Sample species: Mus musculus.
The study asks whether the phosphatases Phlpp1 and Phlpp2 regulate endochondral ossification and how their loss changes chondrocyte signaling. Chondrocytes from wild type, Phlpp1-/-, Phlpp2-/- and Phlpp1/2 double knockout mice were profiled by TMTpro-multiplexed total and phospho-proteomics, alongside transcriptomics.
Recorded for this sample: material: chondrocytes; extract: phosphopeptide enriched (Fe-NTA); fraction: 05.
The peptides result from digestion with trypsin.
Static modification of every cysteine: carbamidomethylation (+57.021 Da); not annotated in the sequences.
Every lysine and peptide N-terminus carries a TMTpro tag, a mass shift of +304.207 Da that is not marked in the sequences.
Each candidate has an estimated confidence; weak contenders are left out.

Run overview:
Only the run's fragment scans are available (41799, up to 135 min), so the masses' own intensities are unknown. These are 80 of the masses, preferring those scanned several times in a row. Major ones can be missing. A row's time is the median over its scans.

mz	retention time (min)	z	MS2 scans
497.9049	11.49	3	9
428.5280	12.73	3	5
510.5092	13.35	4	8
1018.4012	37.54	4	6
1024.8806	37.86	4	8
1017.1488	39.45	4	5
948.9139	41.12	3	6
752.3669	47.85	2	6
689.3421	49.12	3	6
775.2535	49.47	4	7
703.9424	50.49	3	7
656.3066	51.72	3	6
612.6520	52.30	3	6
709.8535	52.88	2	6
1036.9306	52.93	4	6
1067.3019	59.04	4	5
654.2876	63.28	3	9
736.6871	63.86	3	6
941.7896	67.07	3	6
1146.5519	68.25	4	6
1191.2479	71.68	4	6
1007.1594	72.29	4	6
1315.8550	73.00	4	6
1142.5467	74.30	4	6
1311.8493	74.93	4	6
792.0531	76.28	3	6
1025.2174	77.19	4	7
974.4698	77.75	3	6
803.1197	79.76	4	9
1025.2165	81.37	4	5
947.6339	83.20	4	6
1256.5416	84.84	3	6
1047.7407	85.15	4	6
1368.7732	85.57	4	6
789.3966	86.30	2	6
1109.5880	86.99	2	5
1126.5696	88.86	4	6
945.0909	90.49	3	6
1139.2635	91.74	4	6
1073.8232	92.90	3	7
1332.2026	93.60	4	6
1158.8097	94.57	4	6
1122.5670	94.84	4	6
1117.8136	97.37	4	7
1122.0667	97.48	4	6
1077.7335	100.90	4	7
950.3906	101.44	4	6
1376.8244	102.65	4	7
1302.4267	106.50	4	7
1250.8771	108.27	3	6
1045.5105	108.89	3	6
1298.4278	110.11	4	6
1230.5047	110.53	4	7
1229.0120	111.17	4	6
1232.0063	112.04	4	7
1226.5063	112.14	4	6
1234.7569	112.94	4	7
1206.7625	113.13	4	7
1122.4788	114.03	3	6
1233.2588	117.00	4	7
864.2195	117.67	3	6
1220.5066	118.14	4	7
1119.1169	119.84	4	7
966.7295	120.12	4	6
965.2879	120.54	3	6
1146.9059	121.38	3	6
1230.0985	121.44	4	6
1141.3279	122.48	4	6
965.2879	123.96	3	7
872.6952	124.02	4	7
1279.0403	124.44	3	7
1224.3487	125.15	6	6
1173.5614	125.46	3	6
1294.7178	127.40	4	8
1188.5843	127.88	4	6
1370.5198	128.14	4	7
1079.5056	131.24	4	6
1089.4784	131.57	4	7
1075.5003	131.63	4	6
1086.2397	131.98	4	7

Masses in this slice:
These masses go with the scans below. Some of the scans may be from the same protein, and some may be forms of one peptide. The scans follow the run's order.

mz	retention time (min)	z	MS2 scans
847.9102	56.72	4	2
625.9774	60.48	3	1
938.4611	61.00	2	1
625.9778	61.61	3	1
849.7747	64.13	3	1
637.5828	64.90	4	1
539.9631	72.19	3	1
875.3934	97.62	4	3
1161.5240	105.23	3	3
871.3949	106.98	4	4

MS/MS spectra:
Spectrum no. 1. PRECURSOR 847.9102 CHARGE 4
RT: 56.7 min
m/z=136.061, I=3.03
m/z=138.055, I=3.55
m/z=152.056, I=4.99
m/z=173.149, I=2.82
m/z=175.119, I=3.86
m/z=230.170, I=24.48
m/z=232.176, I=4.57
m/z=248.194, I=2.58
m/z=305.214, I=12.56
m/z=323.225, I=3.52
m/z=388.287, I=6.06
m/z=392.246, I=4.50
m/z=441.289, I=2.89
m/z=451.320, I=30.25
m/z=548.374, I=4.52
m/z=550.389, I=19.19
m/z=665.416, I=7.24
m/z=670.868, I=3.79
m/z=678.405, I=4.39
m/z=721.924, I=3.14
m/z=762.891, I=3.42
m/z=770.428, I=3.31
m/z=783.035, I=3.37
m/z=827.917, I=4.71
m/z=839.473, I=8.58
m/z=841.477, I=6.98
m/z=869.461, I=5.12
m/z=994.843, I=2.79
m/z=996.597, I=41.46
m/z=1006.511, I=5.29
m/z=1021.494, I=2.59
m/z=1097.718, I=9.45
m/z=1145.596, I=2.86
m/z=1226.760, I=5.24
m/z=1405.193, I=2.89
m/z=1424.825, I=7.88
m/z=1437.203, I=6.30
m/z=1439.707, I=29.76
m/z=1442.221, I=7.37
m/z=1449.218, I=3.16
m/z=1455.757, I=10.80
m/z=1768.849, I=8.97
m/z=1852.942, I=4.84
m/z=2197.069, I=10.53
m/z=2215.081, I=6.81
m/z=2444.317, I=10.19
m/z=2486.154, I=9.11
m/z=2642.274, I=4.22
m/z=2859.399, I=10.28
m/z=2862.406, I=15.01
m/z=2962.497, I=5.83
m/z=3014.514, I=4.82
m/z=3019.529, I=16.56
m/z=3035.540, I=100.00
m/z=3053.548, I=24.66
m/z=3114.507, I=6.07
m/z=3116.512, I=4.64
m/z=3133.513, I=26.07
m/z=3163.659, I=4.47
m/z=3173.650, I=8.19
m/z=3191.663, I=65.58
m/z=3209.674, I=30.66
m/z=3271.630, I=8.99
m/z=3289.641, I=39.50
Peptide call: SGKN[Deamidated]S[Phospho]QEDS[Phospho]EDSEEKDVK - very likely
From: Nuclear ubiquitous casein and cyclin-dependent kinase substrate 1 (Nucks1, Q80XU3)
Labelled peaks: 996.597 -> b4 | 451.320 -> y1 | 550.389 -> y2 | 305.214 -> intact tag | 1097.718 -> y4 | 1424.825 -> y7-H2O | 665.416 -> y3 | 1226.760 -> y5 | 392.246 -> b1 | 678.405 -> y6++ | 770.428 -> y8-H2O++ | 721.924 -> y7++ | 441.289 -> b3++ | 1145.596 -> b5-H2O

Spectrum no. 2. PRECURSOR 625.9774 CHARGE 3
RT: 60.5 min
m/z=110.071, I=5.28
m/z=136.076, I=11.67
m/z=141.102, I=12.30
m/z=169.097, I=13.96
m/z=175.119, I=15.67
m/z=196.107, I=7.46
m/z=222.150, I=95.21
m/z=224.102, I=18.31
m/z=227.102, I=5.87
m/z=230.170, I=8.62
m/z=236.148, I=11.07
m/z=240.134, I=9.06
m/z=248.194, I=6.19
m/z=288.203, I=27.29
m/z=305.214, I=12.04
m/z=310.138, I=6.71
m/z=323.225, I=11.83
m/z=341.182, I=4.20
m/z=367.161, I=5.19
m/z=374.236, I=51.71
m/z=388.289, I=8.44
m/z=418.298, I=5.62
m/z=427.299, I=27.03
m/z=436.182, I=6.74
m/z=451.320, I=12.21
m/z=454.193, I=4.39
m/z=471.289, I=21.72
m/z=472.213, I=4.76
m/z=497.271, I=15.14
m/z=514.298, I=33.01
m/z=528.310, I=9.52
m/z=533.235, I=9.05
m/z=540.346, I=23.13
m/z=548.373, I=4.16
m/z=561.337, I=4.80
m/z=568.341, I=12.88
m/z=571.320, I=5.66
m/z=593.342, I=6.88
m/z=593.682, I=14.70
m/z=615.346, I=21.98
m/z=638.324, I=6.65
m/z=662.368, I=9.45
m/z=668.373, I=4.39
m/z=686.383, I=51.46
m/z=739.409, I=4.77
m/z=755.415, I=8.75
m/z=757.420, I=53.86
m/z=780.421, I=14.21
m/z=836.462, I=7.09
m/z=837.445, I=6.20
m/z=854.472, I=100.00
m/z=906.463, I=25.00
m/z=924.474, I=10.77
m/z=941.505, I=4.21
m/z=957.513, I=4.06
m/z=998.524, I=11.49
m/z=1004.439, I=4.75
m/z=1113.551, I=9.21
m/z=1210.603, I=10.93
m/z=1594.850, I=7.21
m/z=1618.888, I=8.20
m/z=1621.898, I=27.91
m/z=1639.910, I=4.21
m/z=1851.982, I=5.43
Peptide call: S[Phospho]PPPDGSPAATPEIR - near certain
From: Myc box-dependent-interacting protein 1 (Bin1, O08539)
Labelled peaks: 854.472 -> y8 | 757.420 -> y7 | 686.383 -> y6 | 514.298 -> y4 | 288.203 -> y2 | 615.346 -> y5 | 471.289 -> b2-H3PO4 | 175.119 -> y1 | 497.271 -> y4-NH3 | 780.421 -> b5-H3PO4 | 169.097 -> internal PA | 568.341 -> b3-H3PO4 | 141.102 -> internal PA-CO | 305.214 -> intact tag | 998.524 -> y10 | 1210.603 -> y12 | 924.474 -> b7-H3PO4 | 1113.551 -> y11 | 240.134 -> internal PAA | 836.462 -> y8-H2O | 310.138 -> internal PPD | 638.324 -> a3 | 837.445 -> b6-H3PO4 | 227.102 -> internal PE | 367.161 -> internal PPDG | 739.409 -> y7-H2O | 472.213 -> b1 | 1004.439 -> b7-H2O | 668.373 -> y6-H2O | 454.193 -> internal PPDGS | 941.505 -> y9 | 341.182 -> internal PAAT

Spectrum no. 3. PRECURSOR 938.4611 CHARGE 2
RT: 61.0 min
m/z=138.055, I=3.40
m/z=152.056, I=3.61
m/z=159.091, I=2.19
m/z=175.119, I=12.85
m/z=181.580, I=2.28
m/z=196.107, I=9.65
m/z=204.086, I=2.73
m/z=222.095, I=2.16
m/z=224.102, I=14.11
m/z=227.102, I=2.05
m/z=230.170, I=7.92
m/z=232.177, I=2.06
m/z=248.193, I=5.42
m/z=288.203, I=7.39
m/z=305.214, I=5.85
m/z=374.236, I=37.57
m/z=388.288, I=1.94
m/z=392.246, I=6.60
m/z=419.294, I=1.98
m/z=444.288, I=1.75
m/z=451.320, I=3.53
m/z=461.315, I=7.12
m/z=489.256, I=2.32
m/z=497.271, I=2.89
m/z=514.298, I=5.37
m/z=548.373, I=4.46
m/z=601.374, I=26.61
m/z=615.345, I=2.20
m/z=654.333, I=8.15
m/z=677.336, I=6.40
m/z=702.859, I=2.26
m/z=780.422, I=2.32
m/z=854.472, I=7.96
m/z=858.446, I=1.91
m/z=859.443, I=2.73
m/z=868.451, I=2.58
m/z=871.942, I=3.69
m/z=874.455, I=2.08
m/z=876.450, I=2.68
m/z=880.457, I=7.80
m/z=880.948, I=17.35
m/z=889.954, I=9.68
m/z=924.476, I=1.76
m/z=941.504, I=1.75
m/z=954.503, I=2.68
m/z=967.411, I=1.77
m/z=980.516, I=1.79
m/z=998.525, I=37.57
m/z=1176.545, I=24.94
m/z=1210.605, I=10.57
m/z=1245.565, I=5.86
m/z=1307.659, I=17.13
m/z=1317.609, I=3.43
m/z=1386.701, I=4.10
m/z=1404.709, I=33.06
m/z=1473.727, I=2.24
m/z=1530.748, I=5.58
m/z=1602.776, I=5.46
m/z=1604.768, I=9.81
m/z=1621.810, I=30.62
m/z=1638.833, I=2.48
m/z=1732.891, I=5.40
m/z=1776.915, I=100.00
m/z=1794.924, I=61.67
The same neutral mass as scan 2, at another charge. Recurring here: scan 2's y1, y2, y4, y5, y8, y9, y10 and y12.
Peptide call: S[Phospho]PPPDGSPAATPEIR - near certain
From: Myc box-dependent-interacting protein 1 (Bin1, O08539)
Labelled peaks: 998.525 -> y10 | 1404.709 -> y14 | 1307.659 -> y13 | 175.119 -> y1 | 1210.605 -> y12 | 654.333 -> y13++ | 854.472 -> y8 | 288.203 -> y2 | 305.214 -> intact tag | 514.298 -> y4 | 1386.701 -> y14-H2O | 497.271 -> y4-NH3 | 780.422 -> b5-H3PO4 | 702.859 -> y14++ | 615.345 -> y5 | 980.516 -> y10-H2O | 924.476 -> b7-H3PO4 | 941.504 -> y9

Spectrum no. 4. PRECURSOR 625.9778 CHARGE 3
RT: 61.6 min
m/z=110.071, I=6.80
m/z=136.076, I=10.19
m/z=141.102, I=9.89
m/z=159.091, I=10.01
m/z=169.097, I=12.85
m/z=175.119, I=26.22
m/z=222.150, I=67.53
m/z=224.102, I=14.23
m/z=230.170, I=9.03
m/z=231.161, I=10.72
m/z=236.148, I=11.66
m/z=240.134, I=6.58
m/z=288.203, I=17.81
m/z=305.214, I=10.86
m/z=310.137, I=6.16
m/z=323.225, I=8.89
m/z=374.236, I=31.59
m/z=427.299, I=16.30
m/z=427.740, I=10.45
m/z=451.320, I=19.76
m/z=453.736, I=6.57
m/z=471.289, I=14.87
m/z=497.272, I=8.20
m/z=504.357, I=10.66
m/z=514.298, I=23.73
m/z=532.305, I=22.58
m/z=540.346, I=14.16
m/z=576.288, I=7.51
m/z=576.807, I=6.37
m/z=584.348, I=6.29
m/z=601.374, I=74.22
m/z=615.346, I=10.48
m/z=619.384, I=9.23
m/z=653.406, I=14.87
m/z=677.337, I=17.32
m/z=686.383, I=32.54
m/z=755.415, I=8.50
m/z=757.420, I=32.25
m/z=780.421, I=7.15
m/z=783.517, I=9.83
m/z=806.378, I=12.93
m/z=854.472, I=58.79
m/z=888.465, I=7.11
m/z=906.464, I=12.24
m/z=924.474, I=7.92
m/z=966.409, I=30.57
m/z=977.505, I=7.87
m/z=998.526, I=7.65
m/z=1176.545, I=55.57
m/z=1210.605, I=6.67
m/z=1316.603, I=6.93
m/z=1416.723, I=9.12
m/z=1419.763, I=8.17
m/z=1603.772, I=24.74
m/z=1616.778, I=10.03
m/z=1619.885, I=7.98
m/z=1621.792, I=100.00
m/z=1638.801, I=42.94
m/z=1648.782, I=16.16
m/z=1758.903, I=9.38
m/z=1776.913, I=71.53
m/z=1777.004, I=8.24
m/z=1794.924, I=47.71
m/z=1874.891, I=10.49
Same precursor as scan 2. Recurring here: that scan's y2, y4, y5, y6, y7, y8, y10 and y12.
Peptide call: S[Phospho]PPPDGSPAATPEIR - near certain
From: Myc box-dependent-interacting protein 1 (Bin1, O08539)
Labelled peaks: 854.472 -> y8 | 686.383 -> y6 | 757.420 -> y7 | 175.119 -> y1 | 514.298 -> y4 | 288.203 -> y2 | 471.289 -> b2-H3PO4 | 305.214 -> intact tag | 615.346 -> y5 | 427.740 -> y8++ | 497.272 -> y4-NH3 | 924.474 -> b7-H3PO4 | 998.526 -> y10 | 780.421 -> b5-H3PO4 | 1210.605 -> y12 | 240.134 -> internal PAA | 310.137 -> internal PPD

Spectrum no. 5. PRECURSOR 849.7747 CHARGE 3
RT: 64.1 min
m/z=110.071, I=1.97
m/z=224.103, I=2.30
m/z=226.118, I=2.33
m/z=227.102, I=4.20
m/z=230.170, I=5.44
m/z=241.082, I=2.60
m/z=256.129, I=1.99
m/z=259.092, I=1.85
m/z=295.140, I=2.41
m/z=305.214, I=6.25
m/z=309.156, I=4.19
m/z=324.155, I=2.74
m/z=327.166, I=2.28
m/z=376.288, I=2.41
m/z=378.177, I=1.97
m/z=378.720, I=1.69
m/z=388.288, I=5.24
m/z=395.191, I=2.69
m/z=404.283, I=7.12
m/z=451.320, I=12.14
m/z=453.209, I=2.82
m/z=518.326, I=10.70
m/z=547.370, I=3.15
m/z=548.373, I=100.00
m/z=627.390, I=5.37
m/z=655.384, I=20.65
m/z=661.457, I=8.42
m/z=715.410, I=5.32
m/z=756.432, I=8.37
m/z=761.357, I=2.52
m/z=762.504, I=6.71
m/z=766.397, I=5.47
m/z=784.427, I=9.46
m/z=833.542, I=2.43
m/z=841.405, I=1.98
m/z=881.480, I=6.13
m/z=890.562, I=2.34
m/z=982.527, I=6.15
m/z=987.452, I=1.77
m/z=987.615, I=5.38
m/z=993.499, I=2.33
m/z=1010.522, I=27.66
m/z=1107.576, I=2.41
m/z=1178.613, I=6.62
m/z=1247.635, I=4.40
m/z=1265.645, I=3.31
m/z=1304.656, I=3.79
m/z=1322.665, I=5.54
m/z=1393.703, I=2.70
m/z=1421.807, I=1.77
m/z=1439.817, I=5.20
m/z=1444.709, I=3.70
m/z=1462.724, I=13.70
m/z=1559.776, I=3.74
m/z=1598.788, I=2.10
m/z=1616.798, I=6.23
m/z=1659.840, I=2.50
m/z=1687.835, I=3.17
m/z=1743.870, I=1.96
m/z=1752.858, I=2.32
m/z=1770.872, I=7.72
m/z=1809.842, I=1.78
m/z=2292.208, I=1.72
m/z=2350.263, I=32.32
Peptide call: VNHEPEPASGAS[Phospho]PGATIPK - near certain
From: Myc box-dependent-interacting protein 1 (Bin1, O08539)
Labelled peaks: 548.373 -> y2 | 1010.522 -> b6 | 655.384 -> b3 | 1462.724 -> b12-H3PO4 | 451.320 -> y1 | 518.326 -> b2 | 784.427 -> b4 | 661.457 -> y3 | 756.432 -> a4 | 404.283 -> b1 | 762.504 -> y4 | 1178.613 -> b8 | 305.214 -> intact tag | 1616.798 -> b14-H3PO4 | 982.527 -> a6 | 881.480 -> b5 | 1322.665 -> b10 | 987.615 -> y7 | 627.390 -> a3 | 1439.817 -> y13-H3PO4 | 1247.635 -> b9-H2O | 227.102 -> internal EP | 1304.656 -> b10-H2O | 1559.776 -> b13-H3PO4 | 1265.645 -> b9 | 1687.835 -> b15-H3PO4 | 324.155 -> internal PEP | 1393.703 -> b11 | 395.191 -> internal PEPA | 833.542 -> y5 | 1107.576 -> b7 | 376.288 -> a1 | 890.562 -> y6 | 226.118 -> internal PGA | 993.499 -> b6-NH3 | 327.166 -> internal PGAT | 256.129 -> internal PAS | 110.071 -> imm H

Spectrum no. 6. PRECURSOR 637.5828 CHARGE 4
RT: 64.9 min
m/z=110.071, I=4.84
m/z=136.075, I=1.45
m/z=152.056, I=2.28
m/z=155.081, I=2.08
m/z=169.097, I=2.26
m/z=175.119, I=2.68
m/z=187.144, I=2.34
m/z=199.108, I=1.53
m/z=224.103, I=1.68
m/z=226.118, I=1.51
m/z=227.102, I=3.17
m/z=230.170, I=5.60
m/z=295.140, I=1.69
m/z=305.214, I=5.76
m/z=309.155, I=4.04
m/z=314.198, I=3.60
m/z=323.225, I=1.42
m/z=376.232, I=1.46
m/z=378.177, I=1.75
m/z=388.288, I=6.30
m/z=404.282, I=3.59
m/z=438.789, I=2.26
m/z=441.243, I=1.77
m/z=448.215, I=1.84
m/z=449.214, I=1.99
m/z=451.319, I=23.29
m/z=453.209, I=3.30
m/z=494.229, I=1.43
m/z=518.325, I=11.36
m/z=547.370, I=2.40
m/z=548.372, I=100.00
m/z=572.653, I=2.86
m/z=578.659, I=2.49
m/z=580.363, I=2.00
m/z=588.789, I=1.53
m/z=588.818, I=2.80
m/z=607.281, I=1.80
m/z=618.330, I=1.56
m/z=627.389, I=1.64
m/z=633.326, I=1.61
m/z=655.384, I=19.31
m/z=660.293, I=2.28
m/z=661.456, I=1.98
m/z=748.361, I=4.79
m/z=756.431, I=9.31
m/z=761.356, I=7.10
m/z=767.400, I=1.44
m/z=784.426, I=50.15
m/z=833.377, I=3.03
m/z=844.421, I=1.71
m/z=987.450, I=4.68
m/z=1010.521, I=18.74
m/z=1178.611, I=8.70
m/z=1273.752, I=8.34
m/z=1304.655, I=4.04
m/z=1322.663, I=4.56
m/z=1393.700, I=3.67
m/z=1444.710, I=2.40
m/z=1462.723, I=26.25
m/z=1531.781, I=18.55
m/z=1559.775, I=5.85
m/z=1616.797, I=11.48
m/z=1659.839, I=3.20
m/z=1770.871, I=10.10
Same neutral mass as scan 5, at another charge. The peaks in common include that scan's b4, b6, b8, b10, b11, y1, y2 and y3.
Peptide call: VNHEPEPASGAS[Phospho]PGATIPK - near certain
From: Myc box-dependent-interacting protein 1 (Bin1, O08539)
Labelled peaks: 548.372 -> y2 | 784.426 -> b4 | 1462.723 -> b12-H3PO4 | 451.319 -> y1 | 655.384 -> b3 | 1010.521 -> b6 | 1616.797 -> b14-H3PO4 | 518.325 -> b2 | 756.431 -> a4 | 1178.611 -> b8 | 1559.775 -> b13-H3PO4 | 305.214 -> intact tag | 110.071 -> imm H | 1322.663 -> b10 | 1304.655 -> b10-H2O | 1393.700 -> b11 | 404.282 -> b1 | 227.102 -> internal EP | 169.097 -> internal PA | 155.081 -> internal PG | 661.456 -> y3 | 441.243 -> b5++ | 844.421 -> b15-H3PO4++ | 627.389 -> a3 | 633.326 -> b9++ | 199.108 -> internal EP-CO | 226.118 -> internal PGA | 767.400 -> b4-NH3

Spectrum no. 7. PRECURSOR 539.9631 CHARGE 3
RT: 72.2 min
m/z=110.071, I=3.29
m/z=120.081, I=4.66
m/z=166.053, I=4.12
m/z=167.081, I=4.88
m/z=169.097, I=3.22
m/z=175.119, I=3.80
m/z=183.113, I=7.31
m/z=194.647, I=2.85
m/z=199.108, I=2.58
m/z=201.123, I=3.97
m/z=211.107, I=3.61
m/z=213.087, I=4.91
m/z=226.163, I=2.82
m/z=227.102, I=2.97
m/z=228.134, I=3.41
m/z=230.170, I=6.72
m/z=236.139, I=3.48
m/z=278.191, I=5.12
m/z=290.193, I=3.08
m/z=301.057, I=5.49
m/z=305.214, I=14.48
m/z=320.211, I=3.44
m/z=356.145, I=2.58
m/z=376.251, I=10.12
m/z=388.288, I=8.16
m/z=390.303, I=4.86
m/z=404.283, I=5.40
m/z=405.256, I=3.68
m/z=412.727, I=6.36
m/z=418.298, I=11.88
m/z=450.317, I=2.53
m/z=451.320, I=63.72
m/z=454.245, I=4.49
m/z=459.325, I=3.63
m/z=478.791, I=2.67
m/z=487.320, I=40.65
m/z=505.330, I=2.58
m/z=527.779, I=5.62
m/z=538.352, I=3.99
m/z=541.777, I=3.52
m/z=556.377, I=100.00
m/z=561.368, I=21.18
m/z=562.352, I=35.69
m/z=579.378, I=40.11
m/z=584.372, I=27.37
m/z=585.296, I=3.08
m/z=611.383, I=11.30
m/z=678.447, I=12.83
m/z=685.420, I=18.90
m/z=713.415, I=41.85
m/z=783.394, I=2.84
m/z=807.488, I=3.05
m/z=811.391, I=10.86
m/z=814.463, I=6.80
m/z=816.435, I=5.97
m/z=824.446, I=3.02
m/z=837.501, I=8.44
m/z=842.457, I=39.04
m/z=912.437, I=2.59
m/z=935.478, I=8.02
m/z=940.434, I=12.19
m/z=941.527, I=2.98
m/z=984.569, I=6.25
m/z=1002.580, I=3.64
Peptide call: LS[Phospho]PEEVQK - near certain
From: Mitochondrial import inner membrane translocase subunit TIM16 (Pam16, Q9CQV1)
Labelled peaks: 451.320 -> y1 | 713.415 -> b4-H3PO4 | 487.320 -> b2-H3PO4 | 579.378 -> y2 | 842.457 -> b5-H3PO4 | 562.352 -> y2-NH3 | 584.372 -> b3-H3PO4 | 561.368 -> y2-H2O | 305.214 -> intact tag | 678.447 -> y3 | 940.434 -> b5 | 418.298 -> b1 | 811.391 -> b4 | 390.303 -> a1 | 228.134 -> internal VQ | 290.193 -> y2++ | 585.296 -> b2 | 807.488 -> y4 | 941.527 -> b6-H3PO4 | 227.102 -> internal PE | 783.394 -> a4 | 226.163 -> y1++ | 912.437 -> a5 | 199.108 -> internal PE-CO | 356.145 -> internal PEE

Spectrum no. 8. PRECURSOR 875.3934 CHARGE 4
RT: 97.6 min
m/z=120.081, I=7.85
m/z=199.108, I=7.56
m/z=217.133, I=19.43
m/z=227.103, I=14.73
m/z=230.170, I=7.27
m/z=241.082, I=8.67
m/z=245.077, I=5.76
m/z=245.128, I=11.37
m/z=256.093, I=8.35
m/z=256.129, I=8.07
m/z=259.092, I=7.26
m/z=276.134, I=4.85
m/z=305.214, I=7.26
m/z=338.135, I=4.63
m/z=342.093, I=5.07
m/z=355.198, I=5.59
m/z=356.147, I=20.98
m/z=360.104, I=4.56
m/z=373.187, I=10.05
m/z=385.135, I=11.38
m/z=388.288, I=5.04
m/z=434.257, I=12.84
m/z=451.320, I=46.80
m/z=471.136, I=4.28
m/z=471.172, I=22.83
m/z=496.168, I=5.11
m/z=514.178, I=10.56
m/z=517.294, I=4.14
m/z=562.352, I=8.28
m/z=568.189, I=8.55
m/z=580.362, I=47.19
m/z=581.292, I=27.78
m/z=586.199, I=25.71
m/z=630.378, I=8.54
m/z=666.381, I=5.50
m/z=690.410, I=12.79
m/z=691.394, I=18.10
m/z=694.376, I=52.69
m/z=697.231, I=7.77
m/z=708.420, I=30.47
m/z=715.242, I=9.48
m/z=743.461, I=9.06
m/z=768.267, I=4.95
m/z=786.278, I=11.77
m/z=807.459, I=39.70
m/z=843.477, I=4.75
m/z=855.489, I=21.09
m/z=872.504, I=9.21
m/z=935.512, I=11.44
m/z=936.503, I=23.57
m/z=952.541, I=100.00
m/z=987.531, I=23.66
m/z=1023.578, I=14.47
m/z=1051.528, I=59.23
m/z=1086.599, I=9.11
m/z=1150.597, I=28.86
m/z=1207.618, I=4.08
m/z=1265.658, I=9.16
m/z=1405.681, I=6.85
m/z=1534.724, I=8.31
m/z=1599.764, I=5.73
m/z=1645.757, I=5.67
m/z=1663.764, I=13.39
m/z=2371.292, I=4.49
Peptide call: EM[Oxidation]LLEDVGS[Phospho]EEEPEEDDEAPFQEK - near certain
From: Nuclear ubiquitous casein and cyclin-dependent kinase substrate 1 (Nucks1, Q80XU3)
Labelled peaks: 952.541 -> y5 | 1051.528 -> b6 | 694.376 -> b3 | 580.362 -> y2 | 451.320 -> y1 | 807.459 -> b4 | 708.420 -> y3 | 1150.597 -> b7 | 581.292 -> b2 | 586.199 -> internal PEEDD | 987.531 -> b6-CH4SO | 936.503 -> b5 | 471.172 -> internal PEED | 855.489 -> y4 | 356.147 -> internal EEP | 217.133 -> internal PF-CO | 691.394 -> y3-NH3 | 227.103 -> internal EP | 1023.578 -> y6 | 1663.764 -> b12-H3PO4 | 434.257 -> b1 | 690.410 -> y3-H2O | 935.512 -> y5-NH3 | 245.128 -> internal PF | 373.187 -> internal PFQ | 715.242 -> internal PEEDDE | 872.504 -> b5-CH4SO | 1086.599 -> b7-CH4SO | 743.461 -> b4-CH4SO | 241.082 -> internal EE-H2O | 630.378 -> b3-CH4SO | 1534.724 -> b11-H3PO4 | 562.352 -> y2-H2O | 120.081 -> imm F | 199.108 -> internal EP-CO | 259.092 -> internal EE | 305.214 -> intact tag | 1405.681 -> b10-H3PO4 | 245.077 -> internal ED | 666.381 -> a3 | 342.093 -> internal EDD-H2O | 276.134 -> internal FQ | 338.135 -> internal EEP-H2O | 360.104 -> internal EDD | 517.294 -> b2-CH4SO | 1207.618 -> b8

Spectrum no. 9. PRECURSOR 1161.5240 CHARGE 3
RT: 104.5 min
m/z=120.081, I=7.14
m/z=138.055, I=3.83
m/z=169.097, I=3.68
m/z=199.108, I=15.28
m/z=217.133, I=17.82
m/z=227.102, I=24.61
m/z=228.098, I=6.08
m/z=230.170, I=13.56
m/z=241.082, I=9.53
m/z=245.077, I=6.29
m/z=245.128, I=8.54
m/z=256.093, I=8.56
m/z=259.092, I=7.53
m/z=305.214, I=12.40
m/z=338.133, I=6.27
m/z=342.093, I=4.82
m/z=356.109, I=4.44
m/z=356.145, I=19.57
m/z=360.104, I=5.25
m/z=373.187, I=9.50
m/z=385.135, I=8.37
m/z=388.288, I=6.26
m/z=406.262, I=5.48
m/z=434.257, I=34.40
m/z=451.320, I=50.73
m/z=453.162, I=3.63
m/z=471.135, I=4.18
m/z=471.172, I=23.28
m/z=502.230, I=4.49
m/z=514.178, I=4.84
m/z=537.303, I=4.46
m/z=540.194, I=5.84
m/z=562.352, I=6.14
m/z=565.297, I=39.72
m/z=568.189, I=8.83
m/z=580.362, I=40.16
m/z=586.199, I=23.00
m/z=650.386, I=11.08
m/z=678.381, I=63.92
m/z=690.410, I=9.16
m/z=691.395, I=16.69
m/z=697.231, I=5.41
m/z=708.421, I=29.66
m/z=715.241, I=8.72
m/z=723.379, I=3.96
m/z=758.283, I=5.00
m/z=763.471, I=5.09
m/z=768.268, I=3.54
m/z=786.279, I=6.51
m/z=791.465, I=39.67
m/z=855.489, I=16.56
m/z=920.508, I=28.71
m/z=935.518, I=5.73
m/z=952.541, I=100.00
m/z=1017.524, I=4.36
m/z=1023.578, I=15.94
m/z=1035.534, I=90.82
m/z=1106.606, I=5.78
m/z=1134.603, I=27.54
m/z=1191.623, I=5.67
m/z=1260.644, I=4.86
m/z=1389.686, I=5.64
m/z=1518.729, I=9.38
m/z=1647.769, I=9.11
Relative to scan 8, this peptide measures about 15.99 Da lighter. The peaks in common include that scan's b1, y1, y2, y3, y4, y5 and y6. Moved by the same mass: that scan's b2 to 565.297, b3 to 678.381, b4 to 791.465, b5 to 920.508, b6 to 1035.534.
Peptide call: EMLLEDVGS[Phospho]EEEPEEDDEAPFQEK - near certain
From: Nuclear ubiquitous casein and cyclin-dependent kinase substrate 1 (Nucks1, Q80XU3)
Labelled peaks: 952.541 -> y5 | 1035.534 -> b6 | 678.381 -> b3 | 451.320 -> y1 | 580.362 -> y2 | 565.297 -> b2 | 791.465 -> b4 | 434.257 -> b1 | 708.421 -> y3 | 920.508 -> b5 | 1134.603 -> b7 | 227.102 -> internal EP | 471.172 -> internal PEED | 586.199 -> internal PEEDD | 356.145 -> internal EEP | 217.133 -> internal PF-CO | 691.395 -> y3-NH3 | 855.489 -> y4 | 1023.578 -> y6 | 199.108 -> internal EP-CO | 305.214 -> intact tag | 650.386 -> a3 | 241.082 -> internal EE-H2O | 373.187 -> internal PFQ | 1518.729 -> b11-H3PO4 | 690.410 -> y3-H2O | 1647.769 -> b12-H3PO4 | 715.241 -> internal PEEDDE | 245.128 -> internal PF | 259.092 -> internal EE | 120.081 -> imm F | 245.077 -> internal ED | 338.133 -> internal EEP-H2O | 562.352 -> y2-H2O | 1106.606 -> a7 | 935.518 -> y5-NH3 | 1191.623 -> b8 | 1389.686 -> b10-H3PO4 | 406.262 -> a1 | 360.104 -> internal EDD | 763.471 -> a4 | 1260.644 -> b9-H3PO4 | 342.093 -> internal EDD-H2O | 502.230 -> internal PFQE | 537.303 -> a2 | 1017.524 -> b6-H2O | 169.097 -> internal AP

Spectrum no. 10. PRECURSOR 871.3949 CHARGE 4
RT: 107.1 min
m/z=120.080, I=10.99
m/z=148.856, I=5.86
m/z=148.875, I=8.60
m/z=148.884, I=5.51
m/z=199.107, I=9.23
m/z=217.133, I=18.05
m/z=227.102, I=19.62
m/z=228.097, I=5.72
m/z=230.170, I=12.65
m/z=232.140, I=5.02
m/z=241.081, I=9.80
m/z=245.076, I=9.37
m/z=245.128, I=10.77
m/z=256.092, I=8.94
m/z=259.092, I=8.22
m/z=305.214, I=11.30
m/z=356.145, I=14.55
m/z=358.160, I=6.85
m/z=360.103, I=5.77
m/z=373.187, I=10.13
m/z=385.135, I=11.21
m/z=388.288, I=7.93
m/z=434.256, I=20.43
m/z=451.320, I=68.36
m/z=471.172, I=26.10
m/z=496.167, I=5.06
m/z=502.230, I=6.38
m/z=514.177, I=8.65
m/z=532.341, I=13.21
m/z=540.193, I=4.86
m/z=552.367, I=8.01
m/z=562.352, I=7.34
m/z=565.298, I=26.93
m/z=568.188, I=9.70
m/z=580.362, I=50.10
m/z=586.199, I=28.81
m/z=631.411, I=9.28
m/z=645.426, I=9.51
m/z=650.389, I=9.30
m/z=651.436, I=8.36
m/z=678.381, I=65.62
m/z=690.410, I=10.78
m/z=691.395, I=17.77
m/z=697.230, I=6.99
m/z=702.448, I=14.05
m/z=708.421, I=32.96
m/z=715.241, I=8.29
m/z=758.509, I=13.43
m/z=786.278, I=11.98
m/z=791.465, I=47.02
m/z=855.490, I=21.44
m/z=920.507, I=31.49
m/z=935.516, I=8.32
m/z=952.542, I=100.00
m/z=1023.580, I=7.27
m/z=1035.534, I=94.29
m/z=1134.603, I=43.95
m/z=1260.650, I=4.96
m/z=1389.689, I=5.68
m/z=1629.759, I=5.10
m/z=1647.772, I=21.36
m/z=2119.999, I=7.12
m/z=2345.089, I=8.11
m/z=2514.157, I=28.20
Same neutral mass as scan 9, in a different charge state, but 3 min later. The peaks in common include scan 9's b6, b7, y1, y2, y3, y4, y5 and y6.
Peptide call: EMLLEDVGS[Phospho]EEEPEEDDEAPFQEK - near certain
From: Nuclear ubiquitous casein and cyclin-dependent kinase substrate 1 (Nucks1, Q80XU3)
Labelled peaks: 952.542 -> y5 | 1035.534 -> b6 | 451.320 -> y1 | 678.381 -> b3 | 580.362 -> y2 | 791.465 -> b4 | 1134.603 -> b7 | 708.421 -> y3 | 920.507 -> b5 | 586.199 -> internal PEEDD | 565.298 -> b2 | 471.172 -> internal PEED | 855.490 -> y4 | 1647.772 -> b12-H3PO4 | 434.256 -> b1 | 227.102 -> internal EP | 217.133 -> internal PF-CO | 691.395 -> y3-NH3 | 356.145 -> internal EEP | 305.214 -> intact tag | 120.080 -> imm F | 690.410 -> y3-H2O | 245.128 -> internal PF | 373.187 -> internal PFQ | 241.081 -> internal EE-H2O | 245.076 -> internal ED | 650.389 -> a3 | 199.107 -> internal EP-CO | 935.516 -> y5-NH3 | 715.241 -> internal PEEDDE | 259.092 -> internal EE | 562.352 -> y2-H2O | 1023.580 -> y6 | 358.160 -> internal LED | 502.230 -> internal PFQE | 360.103 -> internal EDD | 1389.689 -> b10-H3PO4 | 1260.650 -> b9-H3PO4

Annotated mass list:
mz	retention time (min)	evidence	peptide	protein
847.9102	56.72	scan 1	SGKN[Deamidated]S[Phospho]QEDS[Phospho]EDSEEKDVK	Nucks1
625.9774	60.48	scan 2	S[Phospho]PPPDGSPAATPEIR	Bin1
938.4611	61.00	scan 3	S[Phospho]PPPDGSPAATPEIR	Bin1
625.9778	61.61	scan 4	S[Phospho]PPPDGSPAATPEIR	Bin1
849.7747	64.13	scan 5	VNHEPEPASGAS[Phospho]PGATIPK	Bin1
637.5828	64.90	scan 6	VNHEPEPASGAS[Phospho]PGATIPK	Bin1
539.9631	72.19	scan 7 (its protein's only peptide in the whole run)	LS[Phospho]PEEVQK	Pam16 (rests on one peptide)
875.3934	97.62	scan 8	EM[Oxidation]LLEDVGS[Phospho]EEEPEEDDEAPFQEK	Nucks1
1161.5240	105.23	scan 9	EMLLEDVGS[Phospho]EEEPEEDDEAPFQEK	Nucks1
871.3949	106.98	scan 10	EMLLEDVGS[Phospho]EEEPEEDDEAPFQEK	Nucks1

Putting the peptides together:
- Scans 1, 8, 9 and 10: 2 peptides of Nuclear ubiquitous casein and cyclin-dependent kinase substrate 1 (Nucks1, Q80XU3). These scans cover residues 50-67 and 105-128 of its 234 residues.
- Scans 2, 3, 4, 5 and 6: 2 peptides of Myc box-dependent-interacting protein 1 (Bin1, O08539). These scans cover residues 298-331 of its 588 residues.